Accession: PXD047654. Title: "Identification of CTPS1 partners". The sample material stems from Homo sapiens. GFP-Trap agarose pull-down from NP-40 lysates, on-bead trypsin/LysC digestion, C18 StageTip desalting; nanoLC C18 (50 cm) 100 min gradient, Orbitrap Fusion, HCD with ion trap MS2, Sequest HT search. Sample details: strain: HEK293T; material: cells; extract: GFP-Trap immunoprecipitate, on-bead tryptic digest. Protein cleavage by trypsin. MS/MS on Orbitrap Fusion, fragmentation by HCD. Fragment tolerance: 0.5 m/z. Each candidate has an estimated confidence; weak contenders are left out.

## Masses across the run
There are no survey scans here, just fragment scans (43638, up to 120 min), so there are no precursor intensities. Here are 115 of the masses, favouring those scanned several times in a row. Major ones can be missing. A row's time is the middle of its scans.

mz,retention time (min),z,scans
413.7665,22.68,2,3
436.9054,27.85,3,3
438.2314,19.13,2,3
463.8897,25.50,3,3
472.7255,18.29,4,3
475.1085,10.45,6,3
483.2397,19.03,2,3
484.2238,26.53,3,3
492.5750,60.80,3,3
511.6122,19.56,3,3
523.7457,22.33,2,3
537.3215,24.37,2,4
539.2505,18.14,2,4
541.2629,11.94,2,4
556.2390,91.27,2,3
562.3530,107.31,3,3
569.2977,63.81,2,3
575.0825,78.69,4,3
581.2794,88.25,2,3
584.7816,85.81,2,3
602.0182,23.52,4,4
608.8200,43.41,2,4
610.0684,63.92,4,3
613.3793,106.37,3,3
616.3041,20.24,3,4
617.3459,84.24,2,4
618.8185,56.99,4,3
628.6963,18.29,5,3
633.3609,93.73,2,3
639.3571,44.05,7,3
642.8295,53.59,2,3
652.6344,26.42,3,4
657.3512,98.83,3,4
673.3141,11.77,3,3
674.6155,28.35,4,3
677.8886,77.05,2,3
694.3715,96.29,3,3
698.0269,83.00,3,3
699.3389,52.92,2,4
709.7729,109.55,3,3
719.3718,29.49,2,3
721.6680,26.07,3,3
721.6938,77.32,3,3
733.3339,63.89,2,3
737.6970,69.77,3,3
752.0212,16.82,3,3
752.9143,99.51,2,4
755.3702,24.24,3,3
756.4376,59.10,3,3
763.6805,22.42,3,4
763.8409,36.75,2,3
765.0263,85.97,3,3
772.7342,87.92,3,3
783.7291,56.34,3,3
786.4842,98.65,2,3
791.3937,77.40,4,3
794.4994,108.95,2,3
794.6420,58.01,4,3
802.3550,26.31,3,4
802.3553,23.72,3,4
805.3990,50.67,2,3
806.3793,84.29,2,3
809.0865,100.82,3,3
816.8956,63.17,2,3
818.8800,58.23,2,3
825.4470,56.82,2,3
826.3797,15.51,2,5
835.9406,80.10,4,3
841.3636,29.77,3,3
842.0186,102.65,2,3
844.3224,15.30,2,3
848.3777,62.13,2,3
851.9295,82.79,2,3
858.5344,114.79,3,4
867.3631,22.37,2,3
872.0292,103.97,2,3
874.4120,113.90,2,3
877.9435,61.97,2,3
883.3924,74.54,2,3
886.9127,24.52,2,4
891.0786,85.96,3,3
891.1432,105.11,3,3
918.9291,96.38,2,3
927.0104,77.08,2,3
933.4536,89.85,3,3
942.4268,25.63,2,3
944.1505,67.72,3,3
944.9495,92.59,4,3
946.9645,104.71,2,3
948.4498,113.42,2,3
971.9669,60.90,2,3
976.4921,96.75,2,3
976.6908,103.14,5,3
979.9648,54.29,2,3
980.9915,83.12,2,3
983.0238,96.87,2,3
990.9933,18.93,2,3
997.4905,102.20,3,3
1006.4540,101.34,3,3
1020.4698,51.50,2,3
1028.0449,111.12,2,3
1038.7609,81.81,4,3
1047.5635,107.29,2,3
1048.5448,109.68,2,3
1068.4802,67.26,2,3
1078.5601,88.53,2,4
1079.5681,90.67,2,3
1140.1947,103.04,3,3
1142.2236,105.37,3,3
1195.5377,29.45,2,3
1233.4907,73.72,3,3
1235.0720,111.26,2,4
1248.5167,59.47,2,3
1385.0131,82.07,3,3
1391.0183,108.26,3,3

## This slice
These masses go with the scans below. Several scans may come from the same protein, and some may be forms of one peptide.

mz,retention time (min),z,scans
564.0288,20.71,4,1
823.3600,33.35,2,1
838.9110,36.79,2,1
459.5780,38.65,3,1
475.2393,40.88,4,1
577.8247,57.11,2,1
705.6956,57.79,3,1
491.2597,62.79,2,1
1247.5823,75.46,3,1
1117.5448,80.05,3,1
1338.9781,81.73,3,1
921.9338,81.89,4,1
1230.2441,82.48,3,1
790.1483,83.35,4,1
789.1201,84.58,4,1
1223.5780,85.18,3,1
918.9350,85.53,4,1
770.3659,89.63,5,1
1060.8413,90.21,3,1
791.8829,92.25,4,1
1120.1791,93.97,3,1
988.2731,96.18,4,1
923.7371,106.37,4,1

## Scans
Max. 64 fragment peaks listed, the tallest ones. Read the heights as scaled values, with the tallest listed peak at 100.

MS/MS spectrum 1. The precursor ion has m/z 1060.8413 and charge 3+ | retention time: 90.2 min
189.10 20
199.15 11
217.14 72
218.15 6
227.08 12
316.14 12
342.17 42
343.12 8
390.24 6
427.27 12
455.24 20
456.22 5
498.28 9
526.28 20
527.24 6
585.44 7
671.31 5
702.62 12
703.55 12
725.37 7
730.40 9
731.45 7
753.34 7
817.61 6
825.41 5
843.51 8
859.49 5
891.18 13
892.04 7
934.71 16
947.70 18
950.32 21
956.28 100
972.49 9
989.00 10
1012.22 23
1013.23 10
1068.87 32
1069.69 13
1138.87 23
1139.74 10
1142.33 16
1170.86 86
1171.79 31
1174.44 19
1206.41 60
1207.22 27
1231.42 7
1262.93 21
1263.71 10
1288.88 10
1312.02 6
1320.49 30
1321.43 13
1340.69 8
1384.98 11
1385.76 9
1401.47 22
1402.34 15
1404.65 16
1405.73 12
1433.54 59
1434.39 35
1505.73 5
Fragment matches: y3 +NEK (390.24); y6 +SM(ox)T (725.37); y12 (1404.65); y13 +T (1505.73); y14²⁺ +Q (817.61); y15²⁺ +F (891.18); y16²⁺ +L (947.70); y17²⁺ +E (1012.22); y18²⁺ +I (1068.87); y19²⁺ +F (1142.33); y20²⁺ +G (1170.86); y21²⁺ +A (1206.41); y22²⁺ +L (1262.93); y23²⁺ +D (1320.49); y24²⁺ +E (1384.98); y25²⁺ +P (1433.54); y25³⁺ (956.28); y26³⁺ +V (989.00); b2 +SE (217.14); b3 +V (316.14); b2-H2O (199.15); a2 (189.10); y12 13C (1405.73)
Best candidate: SEVPEDLAGFIELFQTPSHTKESM(ox)TNEK
Reliability: 99%
Lower-ranked matches: nothing close
From: Proliferation marker protein Ki-67 (MKI67, P46013)

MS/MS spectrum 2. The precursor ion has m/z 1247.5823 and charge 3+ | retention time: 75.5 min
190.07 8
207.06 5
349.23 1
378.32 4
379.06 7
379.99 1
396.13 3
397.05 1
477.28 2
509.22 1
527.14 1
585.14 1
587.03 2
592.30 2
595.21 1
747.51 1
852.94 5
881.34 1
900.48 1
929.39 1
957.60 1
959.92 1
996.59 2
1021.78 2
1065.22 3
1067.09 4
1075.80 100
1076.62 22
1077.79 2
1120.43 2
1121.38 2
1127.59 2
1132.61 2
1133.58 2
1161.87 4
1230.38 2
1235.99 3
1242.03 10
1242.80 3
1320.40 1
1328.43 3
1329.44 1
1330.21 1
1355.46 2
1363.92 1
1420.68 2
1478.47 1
Fragment matches: y15²⁺ (852.94); y23²⁺ (1328.43); precursor-H2O³⁺ (1242.03)
Best candidate: EEAQSLEDLAGFKELFQTPDHTEESTTDDKTTK
Reliability: 90%
Lower-ranked matches: nothing close
From: Proliferation marker protein Ki-67 (MKI67, P46013)

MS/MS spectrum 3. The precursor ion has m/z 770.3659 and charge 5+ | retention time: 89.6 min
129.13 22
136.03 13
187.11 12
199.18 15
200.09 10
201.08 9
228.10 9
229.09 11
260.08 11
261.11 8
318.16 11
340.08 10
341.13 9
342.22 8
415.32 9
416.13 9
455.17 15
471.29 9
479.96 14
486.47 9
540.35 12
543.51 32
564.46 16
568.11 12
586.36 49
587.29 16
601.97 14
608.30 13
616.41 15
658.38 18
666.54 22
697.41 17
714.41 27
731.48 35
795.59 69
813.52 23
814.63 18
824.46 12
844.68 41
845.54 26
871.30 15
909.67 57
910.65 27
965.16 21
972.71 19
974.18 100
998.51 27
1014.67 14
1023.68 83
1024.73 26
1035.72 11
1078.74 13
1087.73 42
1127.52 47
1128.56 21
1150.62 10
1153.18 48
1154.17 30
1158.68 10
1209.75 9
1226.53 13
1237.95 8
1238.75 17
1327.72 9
Fragment matches: y7²⁺ (415.32); y8²⁺ +E (479.96); y10²⁺ +ED (601.97); y11²⁺ +E (666.54); y13²⁺ +EE (795.59); y15²⁺ +EV (909.67); y16²⁺ +E (974.18); y17²⁺ +V (1023.68); y18²⁺ +Q (1087.73); y19²⁺ +M (1153.18); y20²⁺ +I (1209.75); y21²⁺ +G (1237.95); b5 (608.30); b8²⁺ +FDA (471.29); b9 +G (998.51); b10 +E (1127.52); b10²⁺ (564.46); b11 +V (1226.53); y1-H2O (129.13); y17-H2O²⁺ (1014.67); b10 13C (1128.56)
Best candidate: LEHEVFDAGEVFGIMQVEEVEEEEDEAAREVRK
Reliability: 99%
Lower-ranked matches: nothing close
From: Tubulin--tyrosine ligase-like protein 12 (TTLL12, Q14166)

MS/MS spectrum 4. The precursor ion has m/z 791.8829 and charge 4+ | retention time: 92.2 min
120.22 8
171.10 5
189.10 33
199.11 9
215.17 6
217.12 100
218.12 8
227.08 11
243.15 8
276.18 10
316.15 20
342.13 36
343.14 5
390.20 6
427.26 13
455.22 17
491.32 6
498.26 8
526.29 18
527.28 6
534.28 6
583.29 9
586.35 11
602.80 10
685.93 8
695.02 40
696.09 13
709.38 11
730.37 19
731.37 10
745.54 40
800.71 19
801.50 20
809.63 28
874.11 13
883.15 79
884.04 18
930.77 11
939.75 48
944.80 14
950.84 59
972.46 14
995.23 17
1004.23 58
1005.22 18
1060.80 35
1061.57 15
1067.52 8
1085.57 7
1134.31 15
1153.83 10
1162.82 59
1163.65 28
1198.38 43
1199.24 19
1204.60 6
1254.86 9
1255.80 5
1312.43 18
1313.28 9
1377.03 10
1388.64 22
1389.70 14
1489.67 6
Against scan 1, this peptide measures about 16.00 Da lighter. Shared peaks include that scan's b2, b3 and y3. Shifted by that mass, divided by the ion's charge: that scan's y6 to 709.38, y12 to 1388.64, y13 to 1489.67, y14²⁺ to 809.63, y15²⁺ to 883.15.
Fragment matches: y2 +EK (276.18); y3 +N (390.20); y4 +T (491.32); y6 +SM (709.38); y9 +TKE (1067.52); y10 +H (1204.60); y10²⁺ (602.80); y12 +PS (1388.64); y12²⁺ (695.02); y13 +T (1489.67); y13²⁺ (745.54); y14²⁺ +Q (809.63); y15²⁺ +F (883.15); y16²⁺ +L (939.75); y17²⁺ +E (1004.23); y18²⁺ +I (1060.80); y19²⁺ +F (1134.31); y20²⁺ +G (1162.82); y21²⁺ +A (1198.38); y22²⁺ +L (1254.86); y23²⁺ +D (1312.43); y24²⁺ +E (1377.03); y25³⁺ +P (950.84); b2 +SE (217.12); b3 +V (316.15); y15-H2O²⁺ (874.11); b2-H2O (199.11); a2 (189.10); imm F (120.22); y12 13C (1389.70)
Best candidate: SEVPEDLAGFIELFQTPSHTKESMTNEK
Reliability: 99%
Lower-ranked matches: nothing close
From: Proliferation marker protein Ki-67 (MKI67, P46013)

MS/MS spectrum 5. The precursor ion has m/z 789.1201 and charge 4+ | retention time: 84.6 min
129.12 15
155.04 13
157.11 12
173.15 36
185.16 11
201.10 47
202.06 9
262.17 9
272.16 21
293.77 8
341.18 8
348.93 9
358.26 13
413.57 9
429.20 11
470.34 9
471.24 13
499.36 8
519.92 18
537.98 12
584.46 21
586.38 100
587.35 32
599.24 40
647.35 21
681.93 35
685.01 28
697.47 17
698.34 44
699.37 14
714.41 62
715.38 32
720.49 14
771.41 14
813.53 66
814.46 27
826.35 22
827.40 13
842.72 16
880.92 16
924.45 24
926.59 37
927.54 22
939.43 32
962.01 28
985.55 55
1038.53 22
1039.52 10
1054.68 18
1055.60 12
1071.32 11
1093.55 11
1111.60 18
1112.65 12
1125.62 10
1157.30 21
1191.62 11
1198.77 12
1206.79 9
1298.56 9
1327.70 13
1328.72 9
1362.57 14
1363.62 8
Fragment matches: y2 +DK (262.17); y9 (1071.32); y12 +PGH (1362.57); y12²⁺ (681.93); y16²⁺ (926.59); y21²⁺ (1206.79); y22³⁺ +L (842.72); y23³⁺ +D (880.92); y26³⁺ +ALE (985.55); b2 +AE (201.10); b3 +A (272.16); y1-H2O (129.12); a2 (173.15); a7 (714.41); b21²⁺ or y20²⁺ (1157.30); y12 13C (1363.62)
Best candidate: AEALEDLVGFKELFQTPGHTEESM(ox)TDDK
Reliability: 90%
Lower-ranked matches: nothing close
From: Proliferation marker protein Ki-67 (MKI67, P46013)

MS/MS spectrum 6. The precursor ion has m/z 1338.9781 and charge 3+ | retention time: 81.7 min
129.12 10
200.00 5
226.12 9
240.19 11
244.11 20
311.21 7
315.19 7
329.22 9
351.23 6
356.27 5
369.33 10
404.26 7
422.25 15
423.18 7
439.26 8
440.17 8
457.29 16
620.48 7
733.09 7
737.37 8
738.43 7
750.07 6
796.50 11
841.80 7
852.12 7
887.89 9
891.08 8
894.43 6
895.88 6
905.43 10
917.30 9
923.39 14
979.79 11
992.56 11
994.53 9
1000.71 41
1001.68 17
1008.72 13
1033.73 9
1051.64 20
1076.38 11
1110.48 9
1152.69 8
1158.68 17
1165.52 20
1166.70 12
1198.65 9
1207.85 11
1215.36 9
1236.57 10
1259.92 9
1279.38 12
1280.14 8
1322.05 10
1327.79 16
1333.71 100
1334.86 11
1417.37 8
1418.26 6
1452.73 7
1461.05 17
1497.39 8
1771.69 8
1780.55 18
Fragment matches: y2 +PK (244.11); y3 +A (315.19); y7 (737.37); y7²⁺ (369.33); y9 +AD (923.39); y10 +A (994.53); y12 +NG (1165.52); y13 +A (1236.57); y20²⁺ (1000.71); y23²⁺ +SQT (1158.68); y24²⁺ +L (1215.36); y28²⁺ (1461.05); b3 +EKA (329.22); b4 +Q (457.29); b7 +PLE (796.50); b18²⁺ (1008.72); b24²⁺ (1333.71); y1-H2O (129.12); y2-H2O (226.12); y9-H2O (905.43); b2-H2O (240.19); b3-H2O (311.21); b4-H2O (439.26); b4-NH3 (440.17); y12 13C (1166.70)
Best candidate: EKAQPLEDLASFQELSQTPGHTEELANGAADSFTSAPK
Reliability: 99%
Lower-ranked matches: nothing close
From: Proliferation marker protein Ki-67 (MKI67, P46013)

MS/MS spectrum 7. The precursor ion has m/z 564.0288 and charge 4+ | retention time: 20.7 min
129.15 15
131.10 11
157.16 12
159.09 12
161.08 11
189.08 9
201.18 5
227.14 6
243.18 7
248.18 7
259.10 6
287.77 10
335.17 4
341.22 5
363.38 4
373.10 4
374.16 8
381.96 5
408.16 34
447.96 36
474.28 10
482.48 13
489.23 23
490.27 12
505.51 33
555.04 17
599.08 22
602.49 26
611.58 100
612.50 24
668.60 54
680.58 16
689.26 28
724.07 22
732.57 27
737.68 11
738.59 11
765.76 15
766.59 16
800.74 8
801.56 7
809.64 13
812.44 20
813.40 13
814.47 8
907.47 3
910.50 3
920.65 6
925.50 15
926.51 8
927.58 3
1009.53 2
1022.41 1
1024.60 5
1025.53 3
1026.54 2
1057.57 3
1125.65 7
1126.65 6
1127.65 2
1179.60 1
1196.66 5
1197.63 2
Fragment matches: y4 (482.48); y6 +RK (766.59); y8²⁺ +GA (447.96); y9 +D (1009.53); y9²⁺ (505.51); y11²⁺ +PD (611.58); y11³⁺ (408.16); y12²⁺ +N (668.60); y13²⁺ +Q (732.57); y18³⁺ (689.26); b2 +TS (189.08); b12²⁺ (680.58); y1-H2O (157.16); y11-H2O²⁺ (602.49); a2 (161.08)
Best candidate: TSPEM(ox)DIQNPDDGARKPIPR
Reliability: 90%
Lower-ranked matches: nothing close
From: Proliferation marker protein Ki-67 (MKI67, P46013)

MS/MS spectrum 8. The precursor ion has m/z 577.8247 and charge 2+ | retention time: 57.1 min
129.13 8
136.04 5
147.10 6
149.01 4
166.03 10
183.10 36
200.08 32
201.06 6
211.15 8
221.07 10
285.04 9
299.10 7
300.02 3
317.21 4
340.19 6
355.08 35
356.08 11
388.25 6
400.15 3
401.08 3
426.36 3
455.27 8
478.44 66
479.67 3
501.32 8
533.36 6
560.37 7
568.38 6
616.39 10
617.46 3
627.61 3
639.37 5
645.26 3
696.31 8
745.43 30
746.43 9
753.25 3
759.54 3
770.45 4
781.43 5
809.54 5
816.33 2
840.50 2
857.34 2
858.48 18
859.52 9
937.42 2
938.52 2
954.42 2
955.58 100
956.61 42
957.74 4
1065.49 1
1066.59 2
Fragment matches: y1 +K (147.10); y3 +GL (317.21); y4 +A (388.25); y5 +L (501.32); y6 +D (616.39); y7 +E (745.43); y8 +L (858.48); y9 +P (955.58); y9²⁺ (478.44); b2 +AQ (200.08); y1-H2O (129.13); y3-H2O (299.10); y8-H2O (840.50); y10-H2O (1065.49); y10-NH3 (1066.59); b2-NH3 (183.10); y6 13C (617.46); y7 13C (746.43); y8 13C (859.52); y9 13C (956.61)
Best candidate: AQPLEDLAGLK
Reliability: 99%
Lower-ranked matches: nothing close
From: Proliferation marker protein Ki-67 (MKI67, P46013)

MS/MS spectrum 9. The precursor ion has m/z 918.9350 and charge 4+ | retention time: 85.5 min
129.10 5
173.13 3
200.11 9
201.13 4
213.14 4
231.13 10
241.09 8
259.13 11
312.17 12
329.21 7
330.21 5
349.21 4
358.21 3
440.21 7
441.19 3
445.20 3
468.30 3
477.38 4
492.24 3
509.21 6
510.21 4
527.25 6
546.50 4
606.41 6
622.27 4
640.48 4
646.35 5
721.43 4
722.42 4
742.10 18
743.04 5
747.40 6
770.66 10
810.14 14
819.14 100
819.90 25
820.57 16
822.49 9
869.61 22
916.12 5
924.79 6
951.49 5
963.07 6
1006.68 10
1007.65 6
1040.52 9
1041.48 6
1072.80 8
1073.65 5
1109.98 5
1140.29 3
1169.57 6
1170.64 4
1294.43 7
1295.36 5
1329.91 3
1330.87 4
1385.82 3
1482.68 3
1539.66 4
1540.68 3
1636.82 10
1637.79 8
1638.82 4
Fragment matches: y3 +TTK (349.21); y4 +K (477.38); y5 +E (606.41); y6 +D (721.43); y7 +T (822.49); y9 +SM (1040.52); y10 +E (1169.57); y13 +PSE (1482.68); y13²⁺ (742.10); y14 +G (1539.66); y14²⁺ (770.66); y15 +P (1636.82); y15²⁺ (819.14); y16²⁺ +T (869.61); y23²⁺ (1294.43); y24²⁺ +A (1329.91); b2 +EE (259.13); y1-H2O (129.10); b2-H2O (241.09); b3-H2O (312.17); b4-H2O (440.21); b5-H2O (527.25); a2 or y2-NH3 (231.13); y9 13C (1041.48); y10 13C (1170.64); y14 13C (1540.68); y15 13C (1637.79)
Best candidate: EEAQSLEDLAGFKELFQTPGPSEESMTDEKTTK
Reliability: 99%
Lower-ranked matches: nothing close
From: Proliferation marker protein Ki-67 (MKI67, P46013)

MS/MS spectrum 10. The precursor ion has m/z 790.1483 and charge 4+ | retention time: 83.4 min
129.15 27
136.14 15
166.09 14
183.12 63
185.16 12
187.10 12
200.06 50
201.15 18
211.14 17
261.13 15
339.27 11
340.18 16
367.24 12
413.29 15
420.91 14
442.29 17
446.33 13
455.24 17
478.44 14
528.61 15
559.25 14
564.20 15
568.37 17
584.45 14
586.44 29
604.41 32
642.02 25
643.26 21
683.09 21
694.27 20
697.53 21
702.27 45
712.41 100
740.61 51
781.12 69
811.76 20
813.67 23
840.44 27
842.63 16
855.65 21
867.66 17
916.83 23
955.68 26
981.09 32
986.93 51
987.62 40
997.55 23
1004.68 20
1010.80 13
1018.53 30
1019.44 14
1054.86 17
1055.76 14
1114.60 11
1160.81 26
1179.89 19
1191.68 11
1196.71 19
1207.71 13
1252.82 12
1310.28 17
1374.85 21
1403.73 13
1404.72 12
Fragment matches: y3 +HEK (413.29); y6 +PTT (712.41); y7 +K (840.44); y7²⁺ (420.91); y8²⁺ +D (478.44); y10 +C(triox)T (1207.71); y10²⁺ (604.41); y12 +PV (1403.73); y12²⁺ (702.27); y20²⁺ (1160.81); y22²⁺ +LA (1252.82); y23²⁺ +D (1310.28); y24²⁺ +E (1374.85); y26³⁺ +PL (986.93); b2 +AQ (200.06); b27³⁺ (1004.68); y1-H2O (129.15); y6-H2O (694.27); b2-NH3 (183.12); y12 13C (1404.72)
Best candidate: AQPLEDLAGLKELFQTPVC(triox)TDKPTTHEK
Reliability: 90%
Lower-ranked matches: nothing close
From: Proliferation marker protein Ki-67 (MKI67, P46013)

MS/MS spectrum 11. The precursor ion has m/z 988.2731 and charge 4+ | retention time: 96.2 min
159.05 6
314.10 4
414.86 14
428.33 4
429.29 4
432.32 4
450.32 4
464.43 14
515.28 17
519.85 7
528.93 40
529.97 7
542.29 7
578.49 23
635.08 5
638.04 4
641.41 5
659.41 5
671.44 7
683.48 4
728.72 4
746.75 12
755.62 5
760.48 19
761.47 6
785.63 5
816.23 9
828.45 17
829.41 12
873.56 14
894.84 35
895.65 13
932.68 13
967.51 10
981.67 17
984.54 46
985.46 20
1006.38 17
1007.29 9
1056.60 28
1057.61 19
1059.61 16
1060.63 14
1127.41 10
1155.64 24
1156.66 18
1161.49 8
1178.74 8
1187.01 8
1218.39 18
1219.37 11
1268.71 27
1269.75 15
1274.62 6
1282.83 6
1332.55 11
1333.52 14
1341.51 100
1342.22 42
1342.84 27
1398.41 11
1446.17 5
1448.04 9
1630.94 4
Fragment matches: y3 +ERK (432.32); y5 +QV (659.41); y6 +T (760.48); y7 +L (873.56); y8 +W (1059.61); y13 (1630.94); y13²⁺ (816.23); y18²⁺ (1127.41); y22²⁺ (1341.51); y22³⁺ (894.84); y23²⁺ +L (1398.41); y23³⁺ (932.68); y24²⁺ +V (1448.04); b5 (515.28); b8 +PTD (828.45); b8²⁺ (414.86); b9²⁺ +V (464.43); b10 +E (1056.60); b10²⁺ (528.93); b11 +V (1155.64); b11²⁺ (578.49); b12 +L (1268.71); b12²⁺ (635.08); b13²⁺ +P (683.48); b23²⁺ (1282.83); b26²⁺ +LTL (1446.17); y5-H2O (641.41); imm W (159.05); y6 13C (761.47); b10 13C (1057.61); b11 13C (1156.66); b12 13C (1269.75)
Best candidate: TRGSIPTDVEVLPTETEIHN(deam)EPFLTLWLTQVERK
Reliability: 65%
Lower-ranked matches: TRGSIPTDVEVLPTETEIHNEPFLTLWLTQVERK picked at isotope +1 (confidence 25%); other (confidence 10%)
From: Proliferation marker protein Ki-67 (MKI67, P46013)

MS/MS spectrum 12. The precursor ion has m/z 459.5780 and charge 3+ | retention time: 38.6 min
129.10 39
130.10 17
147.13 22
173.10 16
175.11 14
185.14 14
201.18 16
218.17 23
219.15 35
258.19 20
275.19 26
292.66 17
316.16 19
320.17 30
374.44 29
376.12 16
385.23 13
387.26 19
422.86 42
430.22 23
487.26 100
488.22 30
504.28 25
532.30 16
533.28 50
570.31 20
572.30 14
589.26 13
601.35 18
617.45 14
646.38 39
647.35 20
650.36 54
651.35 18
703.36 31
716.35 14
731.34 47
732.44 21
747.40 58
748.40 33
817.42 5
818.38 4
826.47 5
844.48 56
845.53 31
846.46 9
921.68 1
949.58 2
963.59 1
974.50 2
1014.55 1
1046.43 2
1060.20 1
Fragment matches: y1 +K (147.13); y2 +A (218.17); y5 +DSL (533.28); y6 +L (646.38); b2 +TR (258.19); b4 +GD (430.22); b5 +G (487.26); b6²⁺ +P (292.66); b7 +F (731.34); b8 +L (844.48); b8²⁺ (422.86); b10 +DS (1046.43); y1-H2O (129.10); y2-NH3 (201.18); b8-H2O (826.47); b5 13C (488.22); y6 13C (647.35); b7 13C (732.44); b8 13C (845.53)
Best candidate: TRGDGPFLDSLAK
Reliability: 90%
Lower-ranked matches: EFKKNTPEDLR (confidence 5%)
From: Arpin (ARPIN, Q7Z6K5)

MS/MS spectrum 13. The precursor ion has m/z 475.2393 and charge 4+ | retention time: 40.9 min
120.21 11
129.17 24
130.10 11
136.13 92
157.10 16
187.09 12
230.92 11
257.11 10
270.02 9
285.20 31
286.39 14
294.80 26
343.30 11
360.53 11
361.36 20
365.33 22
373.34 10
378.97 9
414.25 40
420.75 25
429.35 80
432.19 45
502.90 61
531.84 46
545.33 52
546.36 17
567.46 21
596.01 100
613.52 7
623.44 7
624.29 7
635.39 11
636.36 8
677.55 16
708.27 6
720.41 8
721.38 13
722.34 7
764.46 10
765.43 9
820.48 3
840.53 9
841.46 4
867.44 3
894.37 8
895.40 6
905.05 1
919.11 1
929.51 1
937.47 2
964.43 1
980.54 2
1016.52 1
Fragment matches: y4²⁺ (294.80); y7²⁺ +PGD (429.35); y8²⁺ +F (502.90); y9²⁺ +E (567.46); y10²⁺ +G (596.01); y11²⁺ +Y (677.55); b2 +HF (285.20); b3 +F (432.19); b4 +L (545.33); b5 +Y (708.27); b7 +GE (894.37); b12²⁺ (720.41); y1-H2O (129.17); b3-H2O (414.25); b14-H2O²⁺ (867.44); a2 (257.11); imm F (120.21); imm Y (136.13); b4 13C (546.36)
Best candidate: HFFLYGEFPGDERRK
Reliability: 99%
Lower-ranked matches: nothing close
From: DNA repair protein XRCC1 (XRCC1, P18887)

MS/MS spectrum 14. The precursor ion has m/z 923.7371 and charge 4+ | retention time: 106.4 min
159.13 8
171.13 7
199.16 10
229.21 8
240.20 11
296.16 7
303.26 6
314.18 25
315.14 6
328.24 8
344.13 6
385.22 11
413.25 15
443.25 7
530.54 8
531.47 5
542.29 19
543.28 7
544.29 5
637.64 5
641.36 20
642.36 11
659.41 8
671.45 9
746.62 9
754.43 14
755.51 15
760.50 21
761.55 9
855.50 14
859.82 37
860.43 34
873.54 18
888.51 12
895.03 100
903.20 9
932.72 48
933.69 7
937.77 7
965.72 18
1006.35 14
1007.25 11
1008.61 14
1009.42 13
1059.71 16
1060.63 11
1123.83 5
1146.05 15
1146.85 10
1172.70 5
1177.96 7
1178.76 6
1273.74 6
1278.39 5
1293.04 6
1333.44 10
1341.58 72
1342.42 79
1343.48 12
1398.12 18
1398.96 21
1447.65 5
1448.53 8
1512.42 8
Fragment matches: y2 +RK (303.26); y5 +QVE (659.41); y6 +T (760.50); y7 +L (873.54); y8 +W (1059.71); y8²⁺ (530.54); y9 +L (1172.70); y10 +T (1273.74); y10²⁺ (637.64); y15²⁺ (937.77); y16²⁺ +H (1006.35); y16³⁺ (671.45); y21²⁺ (1293.04); y22²⁺ +P (1341.58); y23²⁺ +L (1398.12); y24²⁺ +V (1447.65); y25³⁺ +E (1008.61); y29³⁺ (1146.05); y5-H2O (641.36); y7-H2O (855.50); b3-H2O (240.20); imm W (159.13); y6 13C (761.55); y8 13C (1060.63)
Best candidate: GSIPTDVEVLPTETEIHNEPFLTLWLTQVERK
Reliability: 99%
Lower-ranked matches: nothing close
From: Proliferation marker protein Ki-67 (MKI67, P46013)

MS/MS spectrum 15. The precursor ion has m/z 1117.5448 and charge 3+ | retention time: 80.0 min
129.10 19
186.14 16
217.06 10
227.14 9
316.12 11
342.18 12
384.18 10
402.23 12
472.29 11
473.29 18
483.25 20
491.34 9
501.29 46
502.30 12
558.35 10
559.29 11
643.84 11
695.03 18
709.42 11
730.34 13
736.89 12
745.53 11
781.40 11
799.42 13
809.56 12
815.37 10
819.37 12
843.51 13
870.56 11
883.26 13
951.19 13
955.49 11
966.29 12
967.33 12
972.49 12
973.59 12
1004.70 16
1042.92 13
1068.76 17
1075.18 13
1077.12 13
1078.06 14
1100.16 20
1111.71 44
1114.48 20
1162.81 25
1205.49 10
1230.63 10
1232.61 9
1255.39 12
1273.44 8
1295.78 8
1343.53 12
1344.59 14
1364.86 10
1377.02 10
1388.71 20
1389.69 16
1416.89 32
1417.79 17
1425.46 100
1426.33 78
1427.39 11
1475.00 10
Fragment matches: y8 (967.33); y10 +HT (1205.49); y17²⁺ (1004.70); y22²⁺ (1255.39); y25²⁺ +PED (1425.46); b2 +GK (186.14); b4 +SE (402.23); b5 +V (501.29); b9 (955.49); b12 +AGF (1230.63); b13 +I (1343.53); b14²⁺ +E (736.89); b25²⁺ (1364.86); y1-H2O (129.10); y25-H2O²⁺ (1416.89); b4-H2O (384.18); b5-H2O (483.25); b7-H2O (709.42); b18-H2O²⁺ (972.49); a5 (473.29); precursor-H2O³⁺ (1111.71); b5 13C (502.30)
Best candidate: GKSEVPEDLAGFIELFQTPSHTKESMTN(deam)EK
Reliability: 15%
Lower-ranked matches: GKSEVPEDLAGFIELFQ(deam)TPSHTKESMTNEK (confidence 10%); GKSEVPEDLAGFIELFQTPSHTKESMTNEK picked at isotope +1 (confidence 5%); other (confidence 70%)
From: Proliferation marker protein Ki-67 (MKI67, P46013), if the peptide is right

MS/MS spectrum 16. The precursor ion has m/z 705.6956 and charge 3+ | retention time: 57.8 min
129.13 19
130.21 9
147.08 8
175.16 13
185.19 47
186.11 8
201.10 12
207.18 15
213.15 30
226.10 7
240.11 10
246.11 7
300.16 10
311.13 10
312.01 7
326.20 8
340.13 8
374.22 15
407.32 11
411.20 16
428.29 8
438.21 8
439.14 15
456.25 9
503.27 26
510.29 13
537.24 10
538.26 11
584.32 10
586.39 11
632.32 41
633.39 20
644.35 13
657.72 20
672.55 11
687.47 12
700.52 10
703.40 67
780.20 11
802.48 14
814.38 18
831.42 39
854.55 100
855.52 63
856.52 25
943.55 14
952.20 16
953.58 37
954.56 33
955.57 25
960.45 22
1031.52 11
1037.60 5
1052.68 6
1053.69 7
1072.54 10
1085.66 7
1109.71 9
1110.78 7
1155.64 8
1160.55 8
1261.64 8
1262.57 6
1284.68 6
Fragment matches: y1 +R (175.16); y2 +A (246.11); y3 +Q (374.22); y4 +E (503.27); y5 +E (632.32); y6 +A (703.40); y7 +Q (831.42); y8 +E (960.45); y9 +A (1031.52); y10 +E (1160.55); y11 +T (1261.64); y14²⁺ +KDV (802.48); y16²⁺ +LW (952.20); b2 +VI (213.15); b3 +L (326.20); b7 (854.55); b10 +TEA (1155.64); b11 +E (1284.68); y7-NH3 (814.38); a2 (185.19); y5 13C (633.39); b7 13C (855.52); y11 13C (1262.57)
Best candidate: VILWKDVTEAEQAEEQAR
Reliability: 99%
Lower-ranked matches: nothing close
From: Transducin beta-like protein 3 (TBL3, Q12788)

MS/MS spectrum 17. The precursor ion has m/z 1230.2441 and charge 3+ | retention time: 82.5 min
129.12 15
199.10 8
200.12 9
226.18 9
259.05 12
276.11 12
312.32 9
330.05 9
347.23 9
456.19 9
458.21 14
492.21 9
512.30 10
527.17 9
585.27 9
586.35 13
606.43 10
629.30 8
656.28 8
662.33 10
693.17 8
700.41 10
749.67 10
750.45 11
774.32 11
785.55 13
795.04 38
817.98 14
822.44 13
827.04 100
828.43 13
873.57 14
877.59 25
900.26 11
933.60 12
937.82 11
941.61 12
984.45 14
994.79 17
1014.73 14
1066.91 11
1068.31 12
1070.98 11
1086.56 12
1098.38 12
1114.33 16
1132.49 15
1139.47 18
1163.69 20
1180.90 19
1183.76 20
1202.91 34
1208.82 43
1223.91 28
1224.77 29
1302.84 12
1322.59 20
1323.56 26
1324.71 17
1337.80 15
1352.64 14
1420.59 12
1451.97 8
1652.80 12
Relative to scan 9, the neutral mass is about 16.00 Da heavier. Shared peaks include scan 9's b2, y5 and y7. Moved by the same mass, divided by the ion's charge: that scan's y15 to 1652.80, y15²⁺ to 827.04, y16²⁺ to 877.59, y24²⁺ to 1337.80.
Fragment matches: y5 (606.43); y7 +TD (822.44); y15 (1652.80); y15²⁺ (827.04); y16²⁺ +T (877.59); y17²⁺ +Q (941.61); y24²⁺ (1337.80); y26²⁺ +DL (1451.97); b2 +EE (259.05); b3 +A (330.05); b4 +Q (458.21); b10 (1086.56); b14²⁺ (774.32); b30³⁺ (1114.33); y1-H2O (129.12); b5-H2O (527.17)
Best candidate: EEAQSLEDLAGFKELFQTPGPSEESM(ox)TDEKTTK
Reliability: 90%
Lower-ranked matches: nothing close
From: Proliferation marker protein Ki-67 (MKI67, P46013)

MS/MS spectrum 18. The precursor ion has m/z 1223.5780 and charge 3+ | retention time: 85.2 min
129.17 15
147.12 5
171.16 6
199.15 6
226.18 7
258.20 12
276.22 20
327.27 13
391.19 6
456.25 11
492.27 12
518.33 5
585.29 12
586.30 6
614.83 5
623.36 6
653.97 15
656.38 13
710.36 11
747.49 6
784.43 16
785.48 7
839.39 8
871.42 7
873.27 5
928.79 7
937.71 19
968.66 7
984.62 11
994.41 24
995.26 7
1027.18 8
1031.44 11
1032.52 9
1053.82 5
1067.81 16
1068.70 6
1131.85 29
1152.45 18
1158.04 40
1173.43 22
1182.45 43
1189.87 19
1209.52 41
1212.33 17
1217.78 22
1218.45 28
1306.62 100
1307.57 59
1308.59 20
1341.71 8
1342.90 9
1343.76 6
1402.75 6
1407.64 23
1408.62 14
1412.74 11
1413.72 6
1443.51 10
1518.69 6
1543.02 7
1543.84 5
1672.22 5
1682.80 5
Fragment matches: y1 +K (147.12); y2 +E (276.22); y3 +D (391.19); y4 +T (492.27); y5 +M (623.36); y6 +S (710.36); y7 +E (839.39); y10 +PSE (1152.45); y11 +G (1209.52); y12 +P (1306.62); y12²⁺ (653.97); y13 +T (1407.64); y15 +FQ (1682.80); y18²⁺ +KEL (1027.18); y26²⁺ (1443.51); y28²⁺ +AQ (1543.02); y31³⁺ +KEE (1158.04); b2 +TP (199.15); b3 +K (327.27); b4 +E (456.25); b5 +E (585.29); b6 +A (656.38); b7 +Q (784.43); b8 +S (871.42); b9 +L (984.62); b11²⁺ +ED (614.83); b12 +L (1341.71); b13 +A (1412.74); b16²⁺ +GFK (873.27); b17²⁺ +E (937.71); b18²⁺ +L (994.41); b19²⁺ +F (1067.81); b20²⁺ +Q (1131.85); b21²⁺ +T (1182.45); y1-H2O (129.17); y2-H2O (258.20); y14-NH3 (1518.69); y22-H2O²⁺ (1212.33); a2 (171.16); b21-H2O²⁺ or b21-NH3²⁺ (1173.43); precursor-H2O³⁺ (1217.78); b7 13C (785.48); y12 13C (1307.57); y13 13C (1408.62); b13 13C (1413.72)
Best candidate: TPKEEAQSLEDLAGFKELFQTPGPSEESMTDEK
Reliability: 99%
Lower-ranked matches: nothing close
From: Proliferation marker protein Ki-67 (MKI67, P46013)

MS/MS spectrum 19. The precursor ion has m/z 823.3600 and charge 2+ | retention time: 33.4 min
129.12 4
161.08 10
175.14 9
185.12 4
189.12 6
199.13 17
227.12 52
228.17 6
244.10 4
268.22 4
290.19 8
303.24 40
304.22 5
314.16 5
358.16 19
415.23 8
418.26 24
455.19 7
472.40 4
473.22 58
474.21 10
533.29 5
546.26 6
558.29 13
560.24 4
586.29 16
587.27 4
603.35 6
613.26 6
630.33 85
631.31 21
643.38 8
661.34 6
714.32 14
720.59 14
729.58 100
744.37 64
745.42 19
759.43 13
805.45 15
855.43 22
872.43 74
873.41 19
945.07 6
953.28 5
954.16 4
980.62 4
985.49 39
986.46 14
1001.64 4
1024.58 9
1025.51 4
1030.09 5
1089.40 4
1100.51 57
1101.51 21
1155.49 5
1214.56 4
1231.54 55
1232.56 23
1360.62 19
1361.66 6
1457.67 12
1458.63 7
Fragment matches: y1 +R (175.14); y3 +GA (303.24); y4 +D (418.26); y5 +D (533.29); y6 +P (630.33); y7 +N (744.37); y8 +Q (872.43); y9 +I (985.49); y10 +D (1100.51); y11 +M (1231.54); y12 +E (1360.62); y13 +P (1457.67); y13²⁺ (729.58); b2 +TS (189.12); b4 +PE (415.23); b5 +M (546.26); b6 +D (661.34); y6-NH3 (613.26); y8-NH3 (855.43); y11-NH3 (1214.56); y13-H2O²⁺ (720.59); b3-H2O (268.22); b6-H2O (643.38); a2 (161.08); y6 13C (631.31); y7 13C (745.42); y8 13C (873.41); y9 13C (986.46); y10 13C (1101.51); y11 13C (1232.56); y12 13C (1361.66); y13 13C (1458.63)
Best candidate: TSPEMDIQNPDDGAR
Reliability: 99%
Lower-ranked matches: nothing close
From: Proliferation marker protein Ki-67 (MKI67, P46013)

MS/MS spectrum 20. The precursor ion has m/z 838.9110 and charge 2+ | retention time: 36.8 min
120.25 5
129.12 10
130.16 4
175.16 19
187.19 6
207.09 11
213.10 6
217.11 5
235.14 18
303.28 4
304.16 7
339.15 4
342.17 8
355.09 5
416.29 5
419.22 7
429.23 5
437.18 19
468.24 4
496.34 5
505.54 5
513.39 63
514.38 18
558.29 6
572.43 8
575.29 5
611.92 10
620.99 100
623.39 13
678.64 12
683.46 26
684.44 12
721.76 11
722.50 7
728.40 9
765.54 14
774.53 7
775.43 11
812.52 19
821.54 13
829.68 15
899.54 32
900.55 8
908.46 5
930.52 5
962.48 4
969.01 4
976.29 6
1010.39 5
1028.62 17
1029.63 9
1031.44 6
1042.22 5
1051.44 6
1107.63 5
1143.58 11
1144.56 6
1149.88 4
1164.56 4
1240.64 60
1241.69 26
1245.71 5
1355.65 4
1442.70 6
Fragment matches: y1 +R (175.16); y2 +K (303.28); y3 +L (416.29); y4 +P (513.39); y6 +GI (683.46); y7 +E (812.52); y8 +S (899.54); y9 +E (1028.62); y10 +D (1143.58); y10²⁺ (572.43); y11 +P (1240.64); y11²⁺ (620.99); y12 +D (1355.65); y12²⁺ (678.64); y13 +S (1442.70); y13²⁺ (721.76); y14²⁺ +S (765.54); b2 +FS (235.14); b4 +SD (437.18); b10 (1051.44); b11 +I (1164.56); y4-NH3 (496.34); y11-H2O²⁺ (611.92); b2-H2O (217.11); b3-H2O (304.16); b4-H2O (419.22); b9-H2O (976.29); a2 (207.09); precursor-H2O²⁺ (829.68); y4 13C (514.38); y6 13C (684.44); y8 13C (900.55); y9 13C (1029.63); y10 13C (1144.56); y11 13C (1241.69)
Best candidate: FSSDPDESEGIPLKR
Reliability: 99%
Lower-ranked matches: nothing close
From: a variant or close relative of Proliferation marker protein Ki-67 (MKI67, P46013)

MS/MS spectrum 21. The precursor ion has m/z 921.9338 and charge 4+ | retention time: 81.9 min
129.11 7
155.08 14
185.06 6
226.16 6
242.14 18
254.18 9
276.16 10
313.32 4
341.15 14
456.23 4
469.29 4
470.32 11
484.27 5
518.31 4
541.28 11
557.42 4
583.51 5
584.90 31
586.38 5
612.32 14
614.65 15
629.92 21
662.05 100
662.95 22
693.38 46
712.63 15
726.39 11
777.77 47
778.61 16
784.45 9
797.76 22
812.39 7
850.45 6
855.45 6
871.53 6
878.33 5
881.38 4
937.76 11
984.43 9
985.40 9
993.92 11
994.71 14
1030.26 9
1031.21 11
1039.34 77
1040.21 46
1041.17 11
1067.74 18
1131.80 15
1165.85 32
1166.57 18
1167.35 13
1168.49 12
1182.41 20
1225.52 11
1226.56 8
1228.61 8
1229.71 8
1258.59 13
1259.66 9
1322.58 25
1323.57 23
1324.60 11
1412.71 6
Against scan 18, this peptide measures about 15.99 Da heavier. Recurring here: scan 18's b11²⁺, b13, b17²⁺, b18²⁺, b19²⁺, b20²⁺, b21²⁺ and y2. Shifted by that mass, divided by the ion's charge: scan 18's y6 to 726.39, y7 to 855.45, y11 to 1225.52, y12 to 1322.58, y12²⁺ to 662.05.
Fragment matches: y2 +EK (276.16); y6 (726.39); y7 +E (855.45); y10²⁺ +PSE (584.90); y11 +G (1225.52); y12 +P (1322.58); y12²⁺ (662.05); b4 (456.23); b7 +EAQ (784.45); b8 +S (871.53); b11 +LED (1228.61); b11²⁺ (614.65); b13 +LA (1412.71); b17²⁺ (937.76); b18²⁺ +L (993.92); b19²⁺ +F (1067.74); b20²⁺ +Q (1131.80); b21²⁺ +T (1182.41); y1-H2O (129.11); y8 or b9 (984.43); y11 13C (1226.56); y12 13C (1323.57)
Best candidate: TPKEEAQSLEDLAGFKELFQTPGPSEESM(ox)TDEK
Reliability: 99%
Lower-ranked matches: nothing close
From: Proliferation marker protein Ki-67 (MKI67, P46013)

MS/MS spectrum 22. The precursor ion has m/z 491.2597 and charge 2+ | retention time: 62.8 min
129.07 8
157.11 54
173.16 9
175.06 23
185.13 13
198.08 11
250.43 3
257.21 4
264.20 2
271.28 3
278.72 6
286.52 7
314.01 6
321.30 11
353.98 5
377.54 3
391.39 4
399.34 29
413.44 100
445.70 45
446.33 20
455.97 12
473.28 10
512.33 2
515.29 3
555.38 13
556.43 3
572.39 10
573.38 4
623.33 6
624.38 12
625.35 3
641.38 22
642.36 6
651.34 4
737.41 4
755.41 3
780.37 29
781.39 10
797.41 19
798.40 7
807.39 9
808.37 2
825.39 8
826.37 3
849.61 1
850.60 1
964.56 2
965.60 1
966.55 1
Fragment matches: y1 +R (175.06); y7 (825.39); y7²⁺ (413.44); b2 +VG (157.11); b8 (807.39); a2 (129.07); y7 13C (826.37)
Best candidate: VGISPDTHR
Reliability: 35%
Lower-ranked matches: other (confidence 65%)
From: DnaJ homolog subfamily C member 14 (DNAJC14, Q6Y2X3), if the peptide is right

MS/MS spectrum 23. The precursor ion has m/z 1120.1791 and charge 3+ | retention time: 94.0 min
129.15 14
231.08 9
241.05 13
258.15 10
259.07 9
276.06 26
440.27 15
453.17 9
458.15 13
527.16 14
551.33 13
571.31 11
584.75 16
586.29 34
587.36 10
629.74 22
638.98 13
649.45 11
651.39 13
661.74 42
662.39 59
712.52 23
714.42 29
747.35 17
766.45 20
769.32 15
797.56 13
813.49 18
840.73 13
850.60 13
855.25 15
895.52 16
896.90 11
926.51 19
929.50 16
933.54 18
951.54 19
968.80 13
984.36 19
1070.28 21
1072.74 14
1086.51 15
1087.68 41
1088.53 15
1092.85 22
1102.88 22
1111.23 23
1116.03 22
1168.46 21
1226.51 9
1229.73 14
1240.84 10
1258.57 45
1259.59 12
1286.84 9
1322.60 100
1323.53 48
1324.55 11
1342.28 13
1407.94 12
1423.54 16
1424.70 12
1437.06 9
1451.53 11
Relative to scan 21, this peptide measures about 326.19 Da lighter. The peaks in common include that scan's y2, y7, y10²⁺, y12 and y12²⁺. Moved by the same mass, divided by the ion's charge: scan 21's b7 to 458.15 (b4 here), b13 to 1086.51 (b10 here), b20²⁺ to 968.80 (b17²⁺ here).
Fragment matches: y2 +EK (276.06); y7 (855.25); y8 +E (984.36); y10 +PS (1168.46); y10²⁺ (584.75); y12 +PG (1322.60); y12²⁺ (661.74); y13 +T (1423.54); y13²⁺ (712.52); y23²⁺ (1286.84); y25²⁺ +LE (1407.94); y26²⁺ +S (1451.53); b4 (458.15); b10 (1086.51); b17²⁺ (968.80); y1-H2O (129.15); y2-H2O (258.15); y24-H2O²⁺ (1342.28); b2-H2O (241.05); b5-H2O (527.16); b7-H2O (769.32); a2 (231.08); y12 13C (1323.53); y13 13C (1424.70)
Best candidate: EEAQSLEDLAGFKELFQTPGPSEESM(ox)TDEK
Reliability: 90%
Lower-ranked matches: nothing close
From: Proliferation marker protein Ki-67 (MKI67, P46013)

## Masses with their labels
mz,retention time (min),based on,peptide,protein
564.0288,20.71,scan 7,TSPEM(ox)DIQNPDDGARKPIPR,MKI67
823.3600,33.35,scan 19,TSPEMDIQNPDDGAR,MKI67
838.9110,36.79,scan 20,FSSDPDESEGIPLKR,a variant or close relative of MKI67
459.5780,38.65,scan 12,TRGDGPFLDSLAK,ARPIN
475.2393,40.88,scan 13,HFFLYGEFPGDERRK,XRCC1
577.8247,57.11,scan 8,AQPLEDLAGLK,MKI67
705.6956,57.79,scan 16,VILWKDVTEAEQAEEQAR,TBL3
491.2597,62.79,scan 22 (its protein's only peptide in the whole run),VGISPDTHR (only a guess),"DNAJC14, if the peptide is right (rests on one peptide)"
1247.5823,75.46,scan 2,EEAQSLEDLAGFKELFQTPDHTEESTTDDKTTK,MKI67
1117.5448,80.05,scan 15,GKSEVPEDLAGFIELFQTPSHTKESMTN(deam)EK (only a guess),"MKI67, if the peptide is right"
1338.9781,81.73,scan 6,EKAQPLEDLASFQELSQTPGHTEELANGAADSFTSAPK,MKI67
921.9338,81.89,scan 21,TPKEEAQSLEDLAGFKELFQTPGPSEESM(ox)TDEK,MKI67
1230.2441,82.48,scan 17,EEAQSLEDLAGFKELFQTPGPSEESM(ox)TDEKTTK,MKI67
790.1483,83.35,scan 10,AQPLEDLAGLKELFQTPVC(triox)TDKPTTHEK,MKI67
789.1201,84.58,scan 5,AEALEDLVGFKELFQTPGHTEESM(ox)TDDK,MKI67
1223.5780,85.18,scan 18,TPKEEAQSLEDLAGFKELFQTPGPSEESMTDEK,MKI67
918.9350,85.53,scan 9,EEAQSLEDLAGFKELFQTPGPSEESMTDEKTTK,MKI67
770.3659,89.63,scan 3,LEHEVFDAGEVFGIMQVEEVEEEEDEAAREVRK,TTLL12
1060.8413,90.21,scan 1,SEVPEDLAGFIELFQTPSHTKESM(ox)TNEK,MKI67
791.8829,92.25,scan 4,SEVPEDLAGFIELFQTPSHTKESMTNEK,MKI67
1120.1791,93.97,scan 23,EEAQSLEDLAGFKELFQTPGPSEESM(ox)TDEK,MKI67
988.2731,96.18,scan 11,TRGSIPTDVEVLPTETEIHN(deam)EPFLTLWLTQVERK (uncertain),MKI67
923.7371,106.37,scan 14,GSIPTDVEVLPTETEIHNEPFLTLWLTQVERK,MKI67

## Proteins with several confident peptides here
- Scans 1, 2, 4, 5, 6, 7, 8, 9, 10, 11, 14, 17, 18, 19, 20, 21 and 23: 14 peptides of Proliferation marker protein Ki-67 (MKI67, P46013) or of its close relatives. Scan 15 may belong here too.